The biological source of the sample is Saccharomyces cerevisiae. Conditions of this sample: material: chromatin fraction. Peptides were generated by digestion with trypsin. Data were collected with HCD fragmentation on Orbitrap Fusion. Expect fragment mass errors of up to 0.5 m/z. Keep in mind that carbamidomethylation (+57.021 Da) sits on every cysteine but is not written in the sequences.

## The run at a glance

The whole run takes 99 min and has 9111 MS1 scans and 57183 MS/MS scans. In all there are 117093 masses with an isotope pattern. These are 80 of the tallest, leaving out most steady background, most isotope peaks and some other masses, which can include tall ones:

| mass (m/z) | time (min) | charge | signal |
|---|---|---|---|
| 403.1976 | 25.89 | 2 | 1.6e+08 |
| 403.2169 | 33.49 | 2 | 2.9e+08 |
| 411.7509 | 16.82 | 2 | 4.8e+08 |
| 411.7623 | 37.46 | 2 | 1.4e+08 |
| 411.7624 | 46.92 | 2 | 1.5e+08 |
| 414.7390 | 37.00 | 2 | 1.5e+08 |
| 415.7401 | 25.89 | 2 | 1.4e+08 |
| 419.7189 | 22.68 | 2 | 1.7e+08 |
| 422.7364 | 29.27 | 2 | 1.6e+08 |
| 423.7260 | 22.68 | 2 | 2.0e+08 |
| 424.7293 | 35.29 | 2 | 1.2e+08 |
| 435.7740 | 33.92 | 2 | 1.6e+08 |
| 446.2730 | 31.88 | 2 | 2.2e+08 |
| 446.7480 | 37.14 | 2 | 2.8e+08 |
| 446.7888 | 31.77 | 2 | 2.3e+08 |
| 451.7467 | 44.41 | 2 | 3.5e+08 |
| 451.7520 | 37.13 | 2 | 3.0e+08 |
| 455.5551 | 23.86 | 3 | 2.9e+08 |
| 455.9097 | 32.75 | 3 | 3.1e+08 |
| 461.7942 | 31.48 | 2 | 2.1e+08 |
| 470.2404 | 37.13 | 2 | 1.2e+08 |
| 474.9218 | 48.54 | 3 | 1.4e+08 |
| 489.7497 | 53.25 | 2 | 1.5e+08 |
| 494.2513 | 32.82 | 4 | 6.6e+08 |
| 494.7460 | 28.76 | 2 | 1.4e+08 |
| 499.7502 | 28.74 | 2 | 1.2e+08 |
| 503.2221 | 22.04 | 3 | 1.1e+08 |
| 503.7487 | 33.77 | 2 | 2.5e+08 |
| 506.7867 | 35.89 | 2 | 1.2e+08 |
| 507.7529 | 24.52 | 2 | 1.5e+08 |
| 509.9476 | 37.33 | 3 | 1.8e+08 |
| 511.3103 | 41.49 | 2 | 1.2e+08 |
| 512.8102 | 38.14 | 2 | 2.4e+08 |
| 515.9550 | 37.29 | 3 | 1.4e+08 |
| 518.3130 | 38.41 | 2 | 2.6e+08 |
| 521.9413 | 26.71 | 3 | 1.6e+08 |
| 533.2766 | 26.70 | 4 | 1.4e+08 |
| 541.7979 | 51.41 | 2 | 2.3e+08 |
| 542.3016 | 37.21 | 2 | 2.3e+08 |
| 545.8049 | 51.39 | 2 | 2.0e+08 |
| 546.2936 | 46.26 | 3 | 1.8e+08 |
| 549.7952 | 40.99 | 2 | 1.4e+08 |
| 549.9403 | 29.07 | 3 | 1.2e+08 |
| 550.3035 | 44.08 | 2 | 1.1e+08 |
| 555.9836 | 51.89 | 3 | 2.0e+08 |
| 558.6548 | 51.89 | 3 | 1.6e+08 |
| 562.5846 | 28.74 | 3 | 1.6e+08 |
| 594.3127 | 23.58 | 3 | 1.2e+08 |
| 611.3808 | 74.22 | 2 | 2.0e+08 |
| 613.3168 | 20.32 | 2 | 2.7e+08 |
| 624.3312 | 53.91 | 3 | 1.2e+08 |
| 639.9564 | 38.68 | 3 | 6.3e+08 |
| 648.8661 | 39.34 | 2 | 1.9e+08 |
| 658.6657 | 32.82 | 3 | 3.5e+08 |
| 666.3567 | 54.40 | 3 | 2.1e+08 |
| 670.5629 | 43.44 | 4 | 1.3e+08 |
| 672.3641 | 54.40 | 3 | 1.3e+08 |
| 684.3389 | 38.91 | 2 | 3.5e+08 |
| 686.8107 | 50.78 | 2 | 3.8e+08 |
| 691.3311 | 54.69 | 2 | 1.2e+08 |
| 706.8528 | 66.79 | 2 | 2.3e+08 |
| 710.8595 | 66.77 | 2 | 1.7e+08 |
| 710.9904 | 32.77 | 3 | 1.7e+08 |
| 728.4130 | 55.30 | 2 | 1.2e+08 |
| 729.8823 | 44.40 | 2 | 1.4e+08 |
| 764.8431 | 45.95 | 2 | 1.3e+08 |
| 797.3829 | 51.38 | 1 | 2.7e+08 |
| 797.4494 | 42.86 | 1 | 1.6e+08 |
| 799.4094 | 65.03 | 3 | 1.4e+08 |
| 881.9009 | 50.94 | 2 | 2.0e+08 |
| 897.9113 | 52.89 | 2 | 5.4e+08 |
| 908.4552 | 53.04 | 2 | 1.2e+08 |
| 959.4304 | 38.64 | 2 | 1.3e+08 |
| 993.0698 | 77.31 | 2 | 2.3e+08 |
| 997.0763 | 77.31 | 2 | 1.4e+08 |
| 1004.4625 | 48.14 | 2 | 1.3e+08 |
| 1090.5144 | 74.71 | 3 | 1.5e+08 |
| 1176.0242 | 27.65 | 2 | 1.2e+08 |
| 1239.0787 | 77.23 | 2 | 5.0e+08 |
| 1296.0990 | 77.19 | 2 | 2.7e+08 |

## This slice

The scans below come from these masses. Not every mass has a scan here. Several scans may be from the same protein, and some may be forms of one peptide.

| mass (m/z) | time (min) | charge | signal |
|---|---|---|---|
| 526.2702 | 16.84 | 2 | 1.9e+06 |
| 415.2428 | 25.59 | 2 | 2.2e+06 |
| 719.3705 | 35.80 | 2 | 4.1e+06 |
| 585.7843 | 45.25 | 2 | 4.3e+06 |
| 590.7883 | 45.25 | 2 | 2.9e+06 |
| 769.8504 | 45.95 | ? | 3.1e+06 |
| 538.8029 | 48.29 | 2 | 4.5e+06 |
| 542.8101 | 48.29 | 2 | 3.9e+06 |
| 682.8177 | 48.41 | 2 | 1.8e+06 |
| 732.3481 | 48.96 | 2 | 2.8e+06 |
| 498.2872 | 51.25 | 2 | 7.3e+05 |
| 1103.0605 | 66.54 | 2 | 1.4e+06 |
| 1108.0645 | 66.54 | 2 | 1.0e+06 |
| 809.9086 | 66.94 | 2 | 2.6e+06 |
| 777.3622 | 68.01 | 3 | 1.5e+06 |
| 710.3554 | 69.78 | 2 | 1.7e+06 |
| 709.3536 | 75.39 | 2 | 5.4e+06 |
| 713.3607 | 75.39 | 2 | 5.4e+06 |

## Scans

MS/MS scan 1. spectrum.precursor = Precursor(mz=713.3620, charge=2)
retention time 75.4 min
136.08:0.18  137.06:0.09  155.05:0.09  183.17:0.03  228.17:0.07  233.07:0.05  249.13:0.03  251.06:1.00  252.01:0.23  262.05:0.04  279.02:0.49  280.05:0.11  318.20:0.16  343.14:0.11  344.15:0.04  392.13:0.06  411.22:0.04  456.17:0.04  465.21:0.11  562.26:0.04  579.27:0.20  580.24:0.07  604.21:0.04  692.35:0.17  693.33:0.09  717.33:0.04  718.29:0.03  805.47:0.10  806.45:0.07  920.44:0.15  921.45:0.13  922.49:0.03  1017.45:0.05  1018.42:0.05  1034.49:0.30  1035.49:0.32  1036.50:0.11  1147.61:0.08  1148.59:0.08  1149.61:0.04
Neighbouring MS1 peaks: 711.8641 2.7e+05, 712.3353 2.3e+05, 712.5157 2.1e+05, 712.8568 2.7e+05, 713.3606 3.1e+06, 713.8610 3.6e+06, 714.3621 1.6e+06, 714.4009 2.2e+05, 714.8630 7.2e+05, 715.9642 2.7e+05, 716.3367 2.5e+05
Matches:
  DYLNDLLNFYK(+8) 0.99
Interpreted peaks: 136.08 -> immonium Y | 155.05 -> y1 | 251.06 -> a2 | 262.05 -> b2-NH3 | 279.02 -> b2 | 318.20 -> y2 | 392.13 -> b3 | 465.21 -> y3 | 562.26 -> y4-NH3 | 579.27 -> y4 | 580.24 -> y4 M+1 | 604.21 -> b5-NH3 | 692.35 -> y5 | 693.33 -> y5 M+1 | 717.33 -> b6-NH3 | 805.47 -> y6 | 920.44 -> y7 | 1017.45 -> y8-NH3 | 1034.49 -> y8 | 1147.61 -> y9

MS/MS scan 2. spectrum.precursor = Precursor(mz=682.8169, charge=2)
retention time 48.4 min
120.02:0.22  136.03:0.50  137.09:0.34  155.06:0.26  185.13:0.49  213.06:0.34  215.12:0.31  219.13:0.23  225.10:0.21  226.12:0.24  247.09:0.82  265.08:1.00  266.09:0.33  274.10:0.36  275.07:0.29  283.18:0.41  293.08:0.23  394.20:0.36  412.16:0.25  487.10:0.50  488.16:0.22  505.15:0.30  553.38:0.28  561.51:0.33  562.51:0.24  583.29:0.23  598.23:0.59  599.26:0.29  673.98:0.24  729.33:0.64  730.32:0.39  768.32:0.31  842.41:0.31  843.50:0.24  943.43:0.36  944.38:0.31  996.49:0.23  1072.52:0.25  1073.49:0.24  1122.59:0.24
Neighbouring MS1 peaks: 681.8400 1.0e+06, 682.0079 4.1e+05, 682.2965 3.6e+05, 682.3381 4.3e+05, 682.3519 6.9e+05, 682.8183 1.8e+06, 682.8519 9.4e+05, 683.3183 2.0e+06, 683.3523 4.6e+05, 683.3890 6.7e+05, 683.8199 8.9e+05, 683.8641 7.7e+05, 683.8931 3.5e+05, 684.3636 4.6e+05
Matches:
  EYETLMWEQK(+8) 0.99
Interpreted peaks: 136.03 -> immonium Y | 155.06 -> y1 | 265.08 -> a2 | 283.18 -> y2 | 293.08 -> b2 | 394.20 -> a3 | 412.16 -> y3 | 505.15 -> b4-H2O | 598.23 -> y4 | 599.26 -> y4 M+1 | 673.98 -> precursor-H2O++ | 729.33 -> y5 | 730.32 -> y5 M+1 | 842.41 -> y6 | 943.43 -> y7 | 1072.52 -> y8

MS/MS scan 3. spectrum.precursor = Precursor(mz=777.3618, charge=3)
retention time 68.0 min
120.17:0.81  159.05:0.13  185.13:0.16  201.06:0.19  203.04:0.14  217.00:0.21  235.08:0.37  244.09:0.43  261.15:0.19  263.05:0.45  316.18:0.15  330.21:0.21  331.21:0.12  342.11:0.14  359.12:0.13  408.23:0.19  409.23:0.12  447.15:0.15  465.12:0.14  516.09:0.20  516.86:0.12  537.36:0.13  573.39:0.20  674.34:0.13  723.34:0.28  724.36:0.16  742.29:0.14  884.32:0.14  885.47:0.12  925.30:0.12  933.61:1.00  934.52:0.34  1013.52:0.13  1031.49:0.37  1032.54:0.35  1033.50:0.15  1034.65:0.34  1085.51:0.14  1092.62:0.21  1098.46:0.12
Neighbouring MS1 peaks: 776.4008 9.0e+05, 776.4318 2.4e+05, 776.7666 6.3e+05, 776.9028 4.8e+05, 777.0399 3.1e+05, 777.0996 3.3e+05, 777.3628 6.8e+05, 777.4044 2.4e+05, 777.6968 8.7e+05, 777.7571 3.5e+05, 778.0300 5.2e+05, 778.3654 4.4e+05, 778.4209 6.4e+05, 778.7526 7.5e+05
Matches:
  FDSDPSNREIADFIWEFNK 0.99
Interpreted peaks: 120.17 -> immonium F | 159.05 -> immonium W | 235.08 -> a2 | 244.09 -> y2-NH3 | 261.15 -> y2 | 263.05 -> b2 | 408.23 -> y3 | 447.15 -> b4-H2O | 465.12 -> b4 | 537.36 -> y4 | 674.34 -> b12++ | 723.34 -> y5 | 724.36 -> y5 M+1 | 933.61 -> y15++ | 1034.65 -> y17++ | 1098.46 -> y8

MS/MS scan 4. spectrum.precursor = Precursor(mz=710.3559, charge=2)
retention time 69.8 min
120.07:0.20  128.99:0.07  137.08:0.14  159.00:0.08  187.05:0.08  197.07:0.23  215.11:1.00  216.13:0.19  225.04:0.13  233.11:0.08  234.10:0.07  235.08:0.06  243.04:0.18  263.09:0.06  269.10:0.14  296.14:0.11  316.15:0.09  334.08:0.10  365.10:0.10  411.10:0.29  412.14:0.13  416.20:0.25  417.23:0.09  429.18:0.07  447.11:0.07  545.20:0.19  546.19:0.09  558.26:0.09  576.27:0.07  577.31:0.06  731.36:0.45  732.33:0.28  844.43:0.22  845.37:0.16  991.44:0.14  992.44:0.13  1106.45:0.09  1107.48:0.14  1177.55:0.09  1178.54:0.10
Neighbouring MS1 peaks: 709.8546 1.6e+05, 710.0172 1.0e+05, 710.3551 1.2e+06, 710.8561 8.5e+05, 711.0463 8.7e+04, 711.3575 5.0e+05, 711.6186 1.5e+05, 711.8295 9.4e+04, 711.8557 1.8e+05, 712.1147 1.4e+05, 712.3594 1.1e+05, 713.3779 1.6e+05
Matches:
  EIADFIWEFNK(+8) 0.99
Interpreted peaks: 120.07 -> immonium F | 137.08 -> y1-H2O | 159.00 -> immonium W | 215.11 -> a2 | 225.04 -> b2-H2O | 243.04 -> b2 | 269.10 -> y2 | 296.14 -> b3-H2O | 411.10 -> b4-H2O | 416.20 -> y3 | 417.23 -> y3 M+1 | 429.18 -> b4 | 545.20 -> y4 | 558.26 -> b5-H2O | 576.27 -> b5 | 731.36 -> y5 | 732.33 -> y5 M+1 | 844.43 -> y6 | 991.44 -> y7 | 1106.45 -> y8 | 1177.55 -> y9

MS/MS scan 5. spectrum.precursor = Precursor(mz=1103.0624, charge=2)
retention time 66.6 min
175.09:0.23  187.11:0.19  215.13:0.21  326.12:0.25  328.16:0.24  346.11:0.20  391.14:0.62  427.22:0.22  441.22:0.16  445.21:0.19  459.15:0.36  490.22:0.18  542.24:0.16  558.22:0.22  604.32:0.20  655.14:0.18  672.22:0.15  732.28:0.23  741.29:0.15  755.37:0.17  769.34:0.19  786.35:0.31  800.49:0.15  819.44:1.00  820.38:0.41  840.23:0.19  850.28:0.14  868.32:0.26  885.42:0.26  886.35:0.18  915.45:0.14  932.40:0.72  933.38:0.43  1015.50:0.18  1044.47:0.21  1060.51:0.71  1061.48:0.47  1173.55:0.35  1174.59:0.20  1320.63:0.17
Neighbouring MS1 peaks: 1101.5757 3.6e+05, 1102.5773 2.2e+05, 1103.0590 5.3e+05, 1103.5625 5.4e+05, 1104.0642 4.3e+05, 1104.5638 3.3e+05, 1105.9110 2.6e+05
Matches:
  LTEDVNNVFLQLSQNVSER 0.99
Interpreted peaks: 175.09 -> y1 | 187.11 -> a2 | 215.13 -> b2 | 326.12 -> b3-H2O | 391.14 -> y3 | 441.22 -> b4-H2O | 459.15 -> b4 | 490.22 -> y4 | 558.22 -> b5 | 604.32 -> y5 | 655.14 -> b6-NH3 | 672.22 -> b6 | 732.28 -> y6 | 769.34 -> b7-NH3 | 786.35 -> b7 | 819.44 -> y7 | 820.38 -> y7 M+1 | 868.32 -> b8-NH3 | 885.42 -> b8 | 886.35 -> b8 M+1 | 915.45 -> y8-NH3 | 932.40 -> y8 | 933.38 -> y8 M+1 | 1015.50 -> b9-NH3 | 1060.51 -> y9 | 1061.48 -> y9 M+1 | 1173.55 -> y10 | 1174.59 -> y10 M+1 | 1320.63 -> y11

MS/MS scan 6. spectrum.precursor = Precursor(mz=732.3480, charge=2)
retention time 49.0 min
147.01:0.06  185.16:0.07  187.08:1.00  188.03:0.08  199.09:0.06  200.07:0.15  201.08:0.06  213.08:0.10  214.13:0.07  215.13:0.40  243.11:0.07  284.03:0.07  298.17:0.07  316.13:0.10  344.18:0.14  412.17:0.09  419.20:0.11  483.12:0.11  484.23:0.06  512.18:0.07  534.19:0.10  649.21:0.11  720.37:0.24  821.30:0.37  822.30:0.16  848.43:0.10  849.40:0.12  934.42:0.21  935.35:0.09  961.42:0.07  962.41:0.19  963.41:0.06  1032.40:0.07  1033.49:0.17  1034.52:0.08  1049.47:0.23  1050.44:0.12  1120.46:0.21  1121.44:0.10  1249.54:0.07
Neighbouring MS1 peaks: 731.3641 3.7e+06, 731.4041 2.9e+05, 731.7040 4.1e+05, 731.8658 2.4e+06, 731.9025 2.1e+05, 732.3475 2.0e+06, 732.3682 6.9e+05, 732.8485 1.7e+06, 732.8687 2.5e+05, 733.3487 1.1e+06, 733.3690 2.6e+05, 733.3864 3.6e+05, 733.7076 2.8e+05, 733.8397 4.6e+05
Matches:
  TIEADLTADDFSR(+10) 0.99
Interpreted peaks: 185.16 -> y1 | 187.08 -> a2 | 215.13 -> b2 | 316.13 -> a3 | 344.18 -> b3 | 419.20 -> y3 | 512.18 -> b5-H2O | 534.19 -> y4 | 649.21 -> y5 | 720.37 -> y6 | 821.30 -> y7 | 822.30 -> y7 M+1 | 934.42 -> y8 | 935.35 -> y8 M+1 | 1032.40 -> y9-NH3 | 1049.47 -> y9 | 1050.44 -> y9 M+1 | 1120.46 -> y10 | 1121.44 -> y10 M+1 | 1249.54 -> y11

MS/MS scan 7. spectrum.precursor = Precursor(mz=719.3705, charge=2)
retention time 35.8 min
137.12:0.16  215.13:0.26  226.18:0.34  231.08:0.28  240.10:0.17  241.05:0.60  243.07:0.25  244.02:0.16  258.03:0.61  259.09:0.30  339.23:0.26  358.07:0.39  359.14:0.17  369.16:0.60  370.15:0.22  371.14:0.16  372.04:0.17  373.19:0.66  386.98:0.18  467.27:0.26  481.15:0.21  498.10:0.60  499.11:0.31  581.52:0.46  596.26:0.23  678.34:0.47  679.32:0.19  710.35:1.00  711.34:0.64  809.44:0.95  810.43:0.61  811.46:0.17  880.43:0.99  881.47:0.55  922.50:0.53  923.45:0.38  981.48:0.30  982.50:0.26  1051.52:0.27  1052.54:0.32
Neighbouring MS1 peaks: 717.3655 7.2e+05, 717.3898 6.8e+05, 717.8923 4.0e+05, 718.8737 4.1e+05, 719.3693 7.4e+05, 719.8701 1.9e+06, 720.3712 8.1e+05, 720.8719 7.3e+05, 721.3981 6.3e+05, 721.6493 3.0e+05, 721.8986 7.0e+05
Matches:
  EEQELVNEQLAK(+8) 0.99
Interpreted peaks: 137.12 -> y1-H2O | 226.18 -> y2 | 231.08 -> a2 | 241.05 -> b2-H2O | 259.09 -> b2 | 339.23 -> y3 | 369.16 -> b3-H2O | 467.27 -> y4 | 498.10 -> b4-H2O | 596.26 -> y5 | 809.44 -> y7 | 810.43 -> y7 M+1 | 922.50 -> y8 | 923.45 -> y8 M+1 | 1051.52 -> y9

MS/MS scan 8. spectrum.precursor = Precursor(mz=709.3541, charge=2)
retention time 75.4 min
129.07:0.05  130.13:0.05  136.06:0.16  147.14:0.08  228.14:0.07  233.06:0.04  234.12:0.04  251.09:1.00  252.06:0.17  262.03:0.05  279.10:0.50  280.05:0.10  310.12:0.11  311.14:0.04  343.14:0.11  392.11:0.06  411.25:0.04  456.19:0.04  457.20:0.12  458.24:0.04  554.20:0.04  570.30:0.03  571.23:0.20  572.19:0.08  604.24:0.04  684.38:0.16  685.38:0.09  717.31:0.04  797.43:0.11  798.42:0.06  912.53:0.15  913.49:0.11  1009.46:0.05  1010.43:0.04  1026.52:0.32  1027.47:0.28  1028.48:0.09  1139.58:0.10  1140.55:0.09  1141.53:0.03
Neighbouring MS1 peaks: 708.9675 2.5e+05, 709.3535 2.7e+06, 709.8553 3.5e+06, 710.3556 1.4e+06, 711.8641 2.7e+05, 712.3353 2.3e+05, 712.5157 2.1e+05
Compared with scan 1, the neutral mass is about 8.02 Da lighter. The peaks in common include scan 1's b2 and b3. Shifted by that mass: scan 1's y1 to 147.14, y2 to 310.12, y3 to 457.20, y4 to 571.23, y5 to 684.38.
Matches:
  DYLNDLLNFYK 0.99
Interpreted peaks: 129.07 -> y1-H2O | 130.13 -> y1-NH3 | 136.06 -> immonium Y | 147.14 -> y1 | 251.09 -> a2 | 262.03 -> b2-NH3 | 279.10 -> b2 | 310.12 -> y2 | 343.14 -> y5++ | 392.11 -> b3 | 457.20 -> y3 | 458.24 -> y3 M+1 | 554.20 -> y4-NH3 | 570.30 -> y9++ | 571.23 -> y4 | 572.19 -> y4 M+1 | 604.24 -> b5-NH3 | 684.38 -> y5 | 685.38 -> y5 M+1 | 717.31 -> b6-NH3 | 797.43 -> y6 | 798.42 -> y6 M+1 | 912.53 -> y7 | 913.49 -> y7 M+1 | 1009.46 -> y8-NH3 | 1026.52 -> y8 | 1139.58 -> y9

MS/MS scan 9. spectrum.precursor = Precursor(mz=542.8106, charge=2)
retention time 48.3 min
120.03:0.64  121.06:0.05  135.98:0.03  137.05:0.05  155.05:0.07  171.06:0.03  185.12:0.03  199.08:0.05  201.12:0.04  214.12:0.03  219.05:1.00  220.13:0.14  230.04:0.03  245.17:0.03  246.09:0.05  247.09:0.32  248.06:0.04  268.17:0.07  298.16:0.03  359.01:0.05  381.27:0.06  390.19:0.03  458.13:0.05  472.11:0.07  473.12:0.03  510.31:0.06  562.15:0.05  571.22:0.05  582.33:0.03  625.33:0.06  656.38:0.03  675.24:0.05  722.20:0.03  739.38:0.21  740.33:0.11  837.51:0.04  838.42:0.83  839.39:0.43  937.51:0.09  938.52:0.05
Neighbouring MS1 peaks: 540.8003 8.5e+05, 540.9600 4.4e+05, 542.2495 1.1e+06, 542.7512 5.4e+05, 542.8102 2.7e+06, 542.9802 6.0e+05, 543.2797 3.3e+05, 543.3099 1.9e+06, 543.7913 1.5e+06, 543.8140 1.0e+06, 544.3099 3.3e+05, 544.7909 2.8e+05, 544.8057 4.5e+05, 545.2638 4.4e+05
Matches:
  FVVNDELLK(+8) 0.99
Interpreted peaks: 137.05 -> y1-H2O | 155.05 -> y1 | 219.05 -> a2 | 230.04 -> b2-NH3 | 247.09 -> b2 | 268.17 -> y2 | 381.27 -> y3 | 510.31 -> y4 | 625.33 -> y5 | 739.38 -> y6 | 740.33 -> y6 M+1 | 838.42 -> y7 | 839.39 -> y7 M+1 | 937.51 -> y8 | 938.52 -> y8 M+1

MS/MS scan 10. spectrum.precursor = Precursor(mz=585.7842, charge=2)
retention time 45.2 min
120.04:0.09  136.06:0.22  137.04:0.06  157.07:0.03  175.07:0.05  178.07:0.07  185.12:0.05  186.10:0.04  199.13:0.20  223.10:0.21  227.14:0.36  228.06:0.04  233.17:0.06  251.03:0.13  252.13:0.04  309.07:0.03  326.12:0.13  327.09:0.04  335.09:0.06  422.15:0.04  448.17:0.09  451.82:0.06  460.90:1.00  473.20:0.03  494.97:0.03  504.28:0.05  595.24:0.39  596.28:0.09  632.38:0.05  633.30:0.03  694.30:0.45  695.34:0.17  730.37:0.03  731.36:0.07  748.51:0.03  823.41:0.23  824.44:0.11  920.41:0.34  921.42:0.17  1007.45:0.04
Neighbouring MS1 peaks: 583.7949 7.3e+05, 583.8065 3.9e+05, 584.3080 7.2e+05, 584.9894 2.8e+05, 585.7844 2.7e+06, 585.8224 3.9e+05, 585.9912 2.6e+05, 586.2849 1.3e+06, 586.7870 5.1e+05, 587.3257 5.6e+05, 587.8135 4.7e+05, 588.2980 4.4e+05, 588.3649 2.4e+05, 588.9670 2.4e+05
Matches:
  YSPEVFICR 0.99
Interpreted peaks: 120.04 -> immonium F | 157.07 -> y1-H2O | 175.07 -> y1 | 223.10 -> a2 | 233.17 -> b2-H2O | 251.03 -> b2 | 335.09 -> y2 | 448.17 -> y3 | 451.82 -> y7-H2O++ | 460.90 -> y7++ | 504.28 -> y8++ | 595.24 -> y4 | 596.28 -> y4 M+1 | 694.30 -> y5 | 695.34 -> y5 M+1 | 823.41 -> y6 | 824.44 -> y6 M+1 | 920.41 -> y7 | 921.42 -> y7 M+1 | 1007.45 -> y8

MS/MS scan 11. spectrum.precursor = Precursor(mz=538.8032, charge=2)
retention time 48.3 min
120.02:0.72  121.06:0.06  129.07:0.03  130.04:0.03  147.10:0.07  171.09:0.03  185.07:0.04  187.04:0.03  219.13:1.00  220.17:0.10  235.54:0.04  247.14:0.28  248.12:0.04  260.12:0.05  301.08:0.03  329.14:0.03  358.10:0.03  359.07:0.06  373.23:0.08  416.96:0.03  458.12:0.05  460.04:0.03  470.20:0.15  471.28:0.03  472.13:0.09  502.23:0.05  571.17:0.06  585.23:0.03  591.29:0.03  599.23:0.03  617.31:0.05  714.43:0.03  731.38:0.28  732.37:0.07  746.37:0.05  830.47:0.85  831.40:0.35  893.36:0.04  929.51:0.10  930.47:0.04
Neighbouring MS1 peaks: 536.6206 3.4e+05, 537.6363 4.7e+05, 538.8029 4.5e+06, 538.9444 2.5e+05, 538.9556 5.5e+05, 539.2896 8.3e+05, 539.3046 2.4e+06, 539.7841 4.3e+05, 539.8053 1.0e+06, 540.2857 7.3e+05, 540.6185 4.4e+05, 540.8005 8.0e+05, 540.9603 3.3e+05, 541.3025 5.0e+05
Compared with scan 9, the neutral mass is about 8.01 Da lighter. The peaks in common include that scan's b2. Shifted by that mass: scan 9's y1 to 147.10, y2 to 260.12, y3 to 373.23, y4 to 502.23, y5 to 617.31.
Matches:
  FVVNDELLK 0.99
Interpreted peaks: 129.07 -> y1-H2O | 130.04 -> y1-NH3 | 147.10 -> y1 | 219.13 -> a2 | 247.14 -> b2 | 260.12 -> y2 | 329.14 -> b3-NH3 | 373.23 -> y3 | 502.23 -> y4 | 599.23 -> y5-H2O | 617.31 -> y5 | 714.43 -> y6-NH3 | 731.38 -> y6 | 732.37 -> y6 M+1 | 830.47 -> y7 | 831.40 -> y7 M+1 | 929.51 -> y8 | 930.47 -> b8

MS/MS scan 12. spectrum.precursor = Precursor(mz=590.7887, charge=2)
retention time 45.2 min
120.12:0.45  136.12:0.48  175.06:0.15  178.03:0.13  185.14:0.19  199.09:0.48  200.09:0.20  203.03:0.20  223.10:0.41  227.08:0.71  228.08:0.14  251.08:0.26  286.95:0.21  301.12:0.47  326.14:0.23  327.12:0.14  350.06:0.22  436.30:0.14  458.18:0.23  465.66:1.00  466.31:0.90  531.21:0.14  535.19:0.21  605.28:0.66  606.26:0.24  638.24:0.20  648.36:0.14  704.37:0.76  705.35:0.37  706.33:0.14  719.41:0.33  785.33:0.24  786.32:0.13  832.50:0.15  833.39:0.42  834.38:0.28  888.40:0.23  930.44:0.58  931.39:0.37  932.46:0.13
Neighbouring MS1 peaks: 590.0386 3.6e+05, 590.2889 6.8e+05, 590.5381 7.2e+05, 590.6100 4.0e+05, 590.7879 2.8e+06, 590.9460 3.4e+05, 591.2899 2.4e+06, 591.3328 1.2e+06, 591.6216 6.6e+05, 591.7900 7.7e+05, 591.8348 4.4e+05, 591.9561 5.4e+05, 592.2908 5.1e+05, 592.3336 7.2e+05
Compared with scan 10, this peptide measures about 10.01 Da heavier. Recurring here: scan 10's b2. Moved by the same mass: scan 10's y1 to 185.14, y3 to 458.18, y4 to 605.28, y5 to 704.37, y6 to 833.39.
Matches:
  YSPEVFICR(+10) 0.99
Interpreted peaks: 120.12 -> immonium F | 185.14 -> y1 | 223.10 -> a2 | 251.08 -> b2 | 458.18 -> y3 | 465.66 -> y7++ | 605.28 -> y4 | 606.26 -> y4 M+1 | 704.37 -> y5 | 705.35 -> y5 M+1 | 833.39 -> y6 | 834.38 -> y6 M+1 | 930.44 -> y7 | 931.39 -> y7 M+1

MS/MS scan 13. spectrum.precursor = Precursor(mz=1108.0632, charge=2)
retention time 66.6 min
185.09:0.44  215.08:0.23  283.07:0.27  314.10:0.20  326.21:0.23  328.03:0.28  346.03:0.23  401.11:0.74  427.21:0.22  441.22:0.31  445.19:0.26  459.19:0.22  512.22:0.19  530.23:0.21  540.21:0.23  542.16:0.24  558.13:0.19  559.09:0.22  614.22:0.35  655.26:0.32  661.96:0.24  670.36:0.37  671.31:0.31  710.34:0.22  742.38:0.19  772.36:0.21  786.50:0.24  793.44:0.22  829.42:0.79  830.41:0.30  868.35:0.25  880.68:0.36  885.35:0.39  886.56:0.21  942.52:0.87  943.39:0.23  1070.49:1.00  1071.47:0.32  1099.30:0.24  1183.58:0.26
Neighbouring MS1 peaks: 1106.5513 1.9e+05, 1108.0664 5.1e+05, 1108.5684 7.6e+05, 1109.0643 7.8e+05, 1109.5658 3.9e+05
Against scan 5, this peptide measures about 10.00 Da heavier. The peaks in common include that scan's b2, b4, b5, b7 and b8. Moved by the same mass: scan 5's y1 to 185.09, y3 to 401.11, y5 to 614.22, y6 to 742.38, y7 to 829.42.
Matches:
  LTEDVNNVFLQLSQNVSER(+10) 0.99
Interpreted peaks: 185.09 -> y1 | 215.08 -> b2 | 314.10 -> y2 | 326.21 -> b3-H2O | 401.11 -> y3 | 441.22 -> b4-H2O | 459.19 -> b4 | 530.23 -> a5 | 540.21 -> b5-H2O | 558.13 -> b5 | 614.22 -> y5 | 655.26 -> b6-NH3 | 742.38 -> y6 | 772.36 -> y13++ | 786.50 -> b7 | 829.42 -> y7 | 830.41 -> y7 M+1 | 868.35 -> b8-NH3 | 885.35 -> b8 | 942.52 -> y8 | 943.39 -> y8 M+1 | 1070.49 -> y9 | 1071.47 -> y9 M+1 | 1099.30 -> precursor-H2O++ | 1183.58 -> y10

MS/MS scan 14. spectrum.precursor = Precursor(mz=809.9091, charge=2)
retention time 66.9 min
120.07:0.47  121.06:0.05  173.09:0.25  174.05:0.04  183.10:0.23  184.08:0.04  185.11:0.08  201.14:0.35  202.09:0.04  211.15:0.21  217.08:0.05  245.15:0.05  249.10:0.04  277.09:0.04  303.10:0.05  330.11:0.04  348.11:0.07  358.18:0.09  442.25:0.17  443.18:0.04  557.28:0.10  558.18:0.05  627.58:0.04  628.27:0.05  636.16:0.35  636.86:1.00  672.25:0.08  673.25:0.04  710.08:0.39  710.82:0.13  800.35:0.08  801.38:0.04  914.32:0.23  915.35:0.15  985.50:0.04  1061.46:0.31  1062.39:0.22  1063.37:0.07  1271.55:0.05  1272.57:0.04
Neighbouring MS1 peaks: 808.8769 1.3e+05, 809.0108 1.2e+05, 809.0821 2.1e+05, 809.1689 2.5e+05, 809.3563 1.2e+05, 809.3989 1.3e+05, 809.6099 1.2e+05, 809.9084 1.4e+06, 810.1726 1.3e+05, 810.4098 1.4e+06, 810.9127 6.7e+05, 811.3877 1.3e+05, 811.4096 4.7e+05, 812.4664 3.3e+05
Matches:
  SLFPLFNQDDSGLR(+10) 0.99
Interpreted peaks: 120.07 -> immonium F | 173.09 -> a2 | 183.10 -> b2-H2O | 185.11 -> y1 | 201.14 -> b2 | 330.11 -> b3-H2O | 348.11 -> b3 | 442.25 -> y4 | 443.18 -> y4 M+1 | 557.28 -> y5 | 636.16 -> y11++ | 672.25 -> y6 | 673.25 -> y6 M+1 | 710.08 -> y12++ | 800.35 -> y7 | 914.32 -> y8 | 915.35 -> y8 M+1 | 1061.46 -> y9 | 1271.55 -> y11 | 1272.57 -> y11 M+1

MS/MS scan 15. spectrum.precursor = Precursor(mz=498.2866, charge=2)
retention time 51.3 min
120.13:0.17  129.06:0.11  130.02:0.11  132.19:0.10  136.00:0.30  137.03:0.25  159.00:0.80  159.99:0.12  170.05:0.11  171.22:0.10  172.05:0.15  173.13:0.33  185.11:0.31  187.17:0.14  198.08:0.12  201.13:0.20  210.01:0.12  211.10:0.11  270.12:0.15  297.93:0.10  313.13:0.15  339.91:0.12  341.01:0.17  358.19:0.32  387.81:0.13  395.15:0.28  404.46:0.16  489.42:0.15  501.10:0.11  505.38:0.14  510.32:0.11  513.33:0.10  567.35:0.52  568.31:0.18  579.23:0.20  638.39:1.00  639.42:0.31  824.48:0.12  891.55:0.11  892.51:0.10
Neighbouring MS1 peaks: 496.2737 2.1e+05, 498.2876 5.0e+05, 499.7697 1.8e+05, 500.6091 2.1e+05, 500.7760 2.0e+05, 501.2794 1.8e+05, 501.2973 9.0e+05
Matches:
  NGWAGLVLR(+10) 0.99
Interpreted peaks: 159.00 -> immonium W | 172.05 -> b2 | 185.11 -> y1 | 341.01 -> b3-NH3 | 358.19 -> b3 | 489.42 -> precursor-H2O++ | 510.32 -> y4 | 567.35 -> y5 | 568.31 -> y5 M+1 | 638.39 -> y6 | 639.42 -> y6 M+1 | 824.48 -> y7

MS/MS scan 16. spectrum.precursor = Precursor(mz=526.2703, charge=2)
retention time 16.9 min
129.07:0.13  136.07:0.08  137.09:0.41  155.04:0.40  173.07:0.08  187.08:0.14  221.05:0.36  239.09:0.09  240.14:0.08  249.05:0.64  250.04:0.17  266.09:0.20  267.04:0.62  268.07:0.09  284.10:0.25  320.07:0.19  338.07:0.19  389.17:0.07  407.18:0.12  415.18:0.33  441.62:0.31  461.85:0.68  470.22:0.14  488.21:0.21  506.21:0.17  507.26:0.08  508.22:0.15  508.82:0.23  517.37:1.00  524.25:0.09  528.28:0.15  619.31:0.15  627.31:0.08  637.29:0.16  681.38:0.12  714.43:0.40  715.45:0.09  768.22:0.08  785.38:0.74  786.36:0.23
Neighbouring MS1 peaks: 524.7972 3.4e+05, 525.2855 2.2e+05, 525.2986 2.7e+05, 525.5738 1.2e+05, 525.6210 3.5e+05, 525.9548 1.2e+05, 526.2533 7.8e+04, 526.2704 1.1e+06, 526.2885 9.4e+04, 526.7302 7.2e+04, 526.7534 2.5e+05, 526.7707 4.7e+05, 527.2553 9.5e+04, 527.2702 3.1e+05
Matches:
  EHASVIMEK(+8) 0.99
Interpreted peaks: 137.09 -> y1-H2O | 155.04 -> y1 | 239.09 -> a2 | 249.05 -> b2-H2O | 266.09 -> y2-H2O | 267.04 -> b2 | 284.10 -> y2 | 320.07 -> b3-H2O | 338.07 -> b3 | 407.18 -> b4-H2O | 415.18 -> y3 | 461.85 -> y8++ | 506.21 -> b5-H2O | 507.26 -> b5-H2O M+1 | 517.37 -> precursor-H2O++ | 524.25 -> b5 | 528.28 -> y4 | 619.31 -> b6-H2O | 627.31 -> y5 | 637.29 -> b6 | 714.43 -> y6 | 715.45 -> y6 M+1 | 785.38 -> y7 | 786.36 -> y7 M+1

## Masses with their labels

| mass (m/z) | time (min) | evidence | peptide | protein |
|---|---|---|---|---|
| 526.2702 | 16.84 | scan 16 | EHASVIMEK(+8) | GCN1 |
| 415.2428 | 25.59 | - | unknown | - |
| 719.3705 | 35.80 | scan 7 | EEQELVNEQLAK(+8) | GCN1 |
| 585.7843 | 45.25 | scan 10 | YSPEVFICR | GCN1 |
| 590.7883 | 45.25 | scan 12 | YSPEVFICR(+10) | GCN1 |
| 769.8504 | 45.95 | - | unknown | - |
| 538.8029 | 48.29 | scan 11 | FVVNDELLK | GCN1 |
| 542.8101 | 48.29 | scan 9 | FVVNDELLK(+8) | GCN1 |
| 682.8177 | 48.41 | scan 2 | EYETLMWEQK(+8) | GCN1 |
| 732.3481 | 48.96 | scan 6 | TIEADLTADDFSR(+10) | GCN1 |
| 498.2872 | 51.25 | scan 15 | NGWAGLVLR(+10) | GCN1 |
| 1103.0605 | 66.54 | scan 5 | LTEDVNNVFLQLSQNVSER | GCN1 |
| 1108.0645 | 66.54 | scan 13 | LTEDVNNVFLQLSQNVSER(+10) | GCN1 |
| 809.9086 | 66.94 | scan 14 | SLFPLFNQDDSGLR(+10) | GCN1 |
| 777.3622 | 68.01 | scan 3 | FDSDPSNREIADFIWEFNK | GCN1 |
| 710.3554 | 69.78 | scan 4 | EIADFIWEFNK(+8) | GCN1 |
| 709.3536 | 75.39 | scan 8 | DYLNDLLNFYK | GCN1 |
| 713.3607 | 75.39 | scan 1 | DYLNDLLNFYK(+8) | GCN1 |

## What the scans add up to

- Scans 1, 2, 3, 4, 5, 6, 7, 8, 9, 10, 11, 12, 13, 14, 15 and 16: 12 peptides of eIF-2-alpha kinase activator GCN1 (GCN1, P33892). These scans cover residues 650-658, 669-677, 718-730, 766-775, 791-802, 861-879, 1070-1120 and 1144-1154 of its 2672 residues.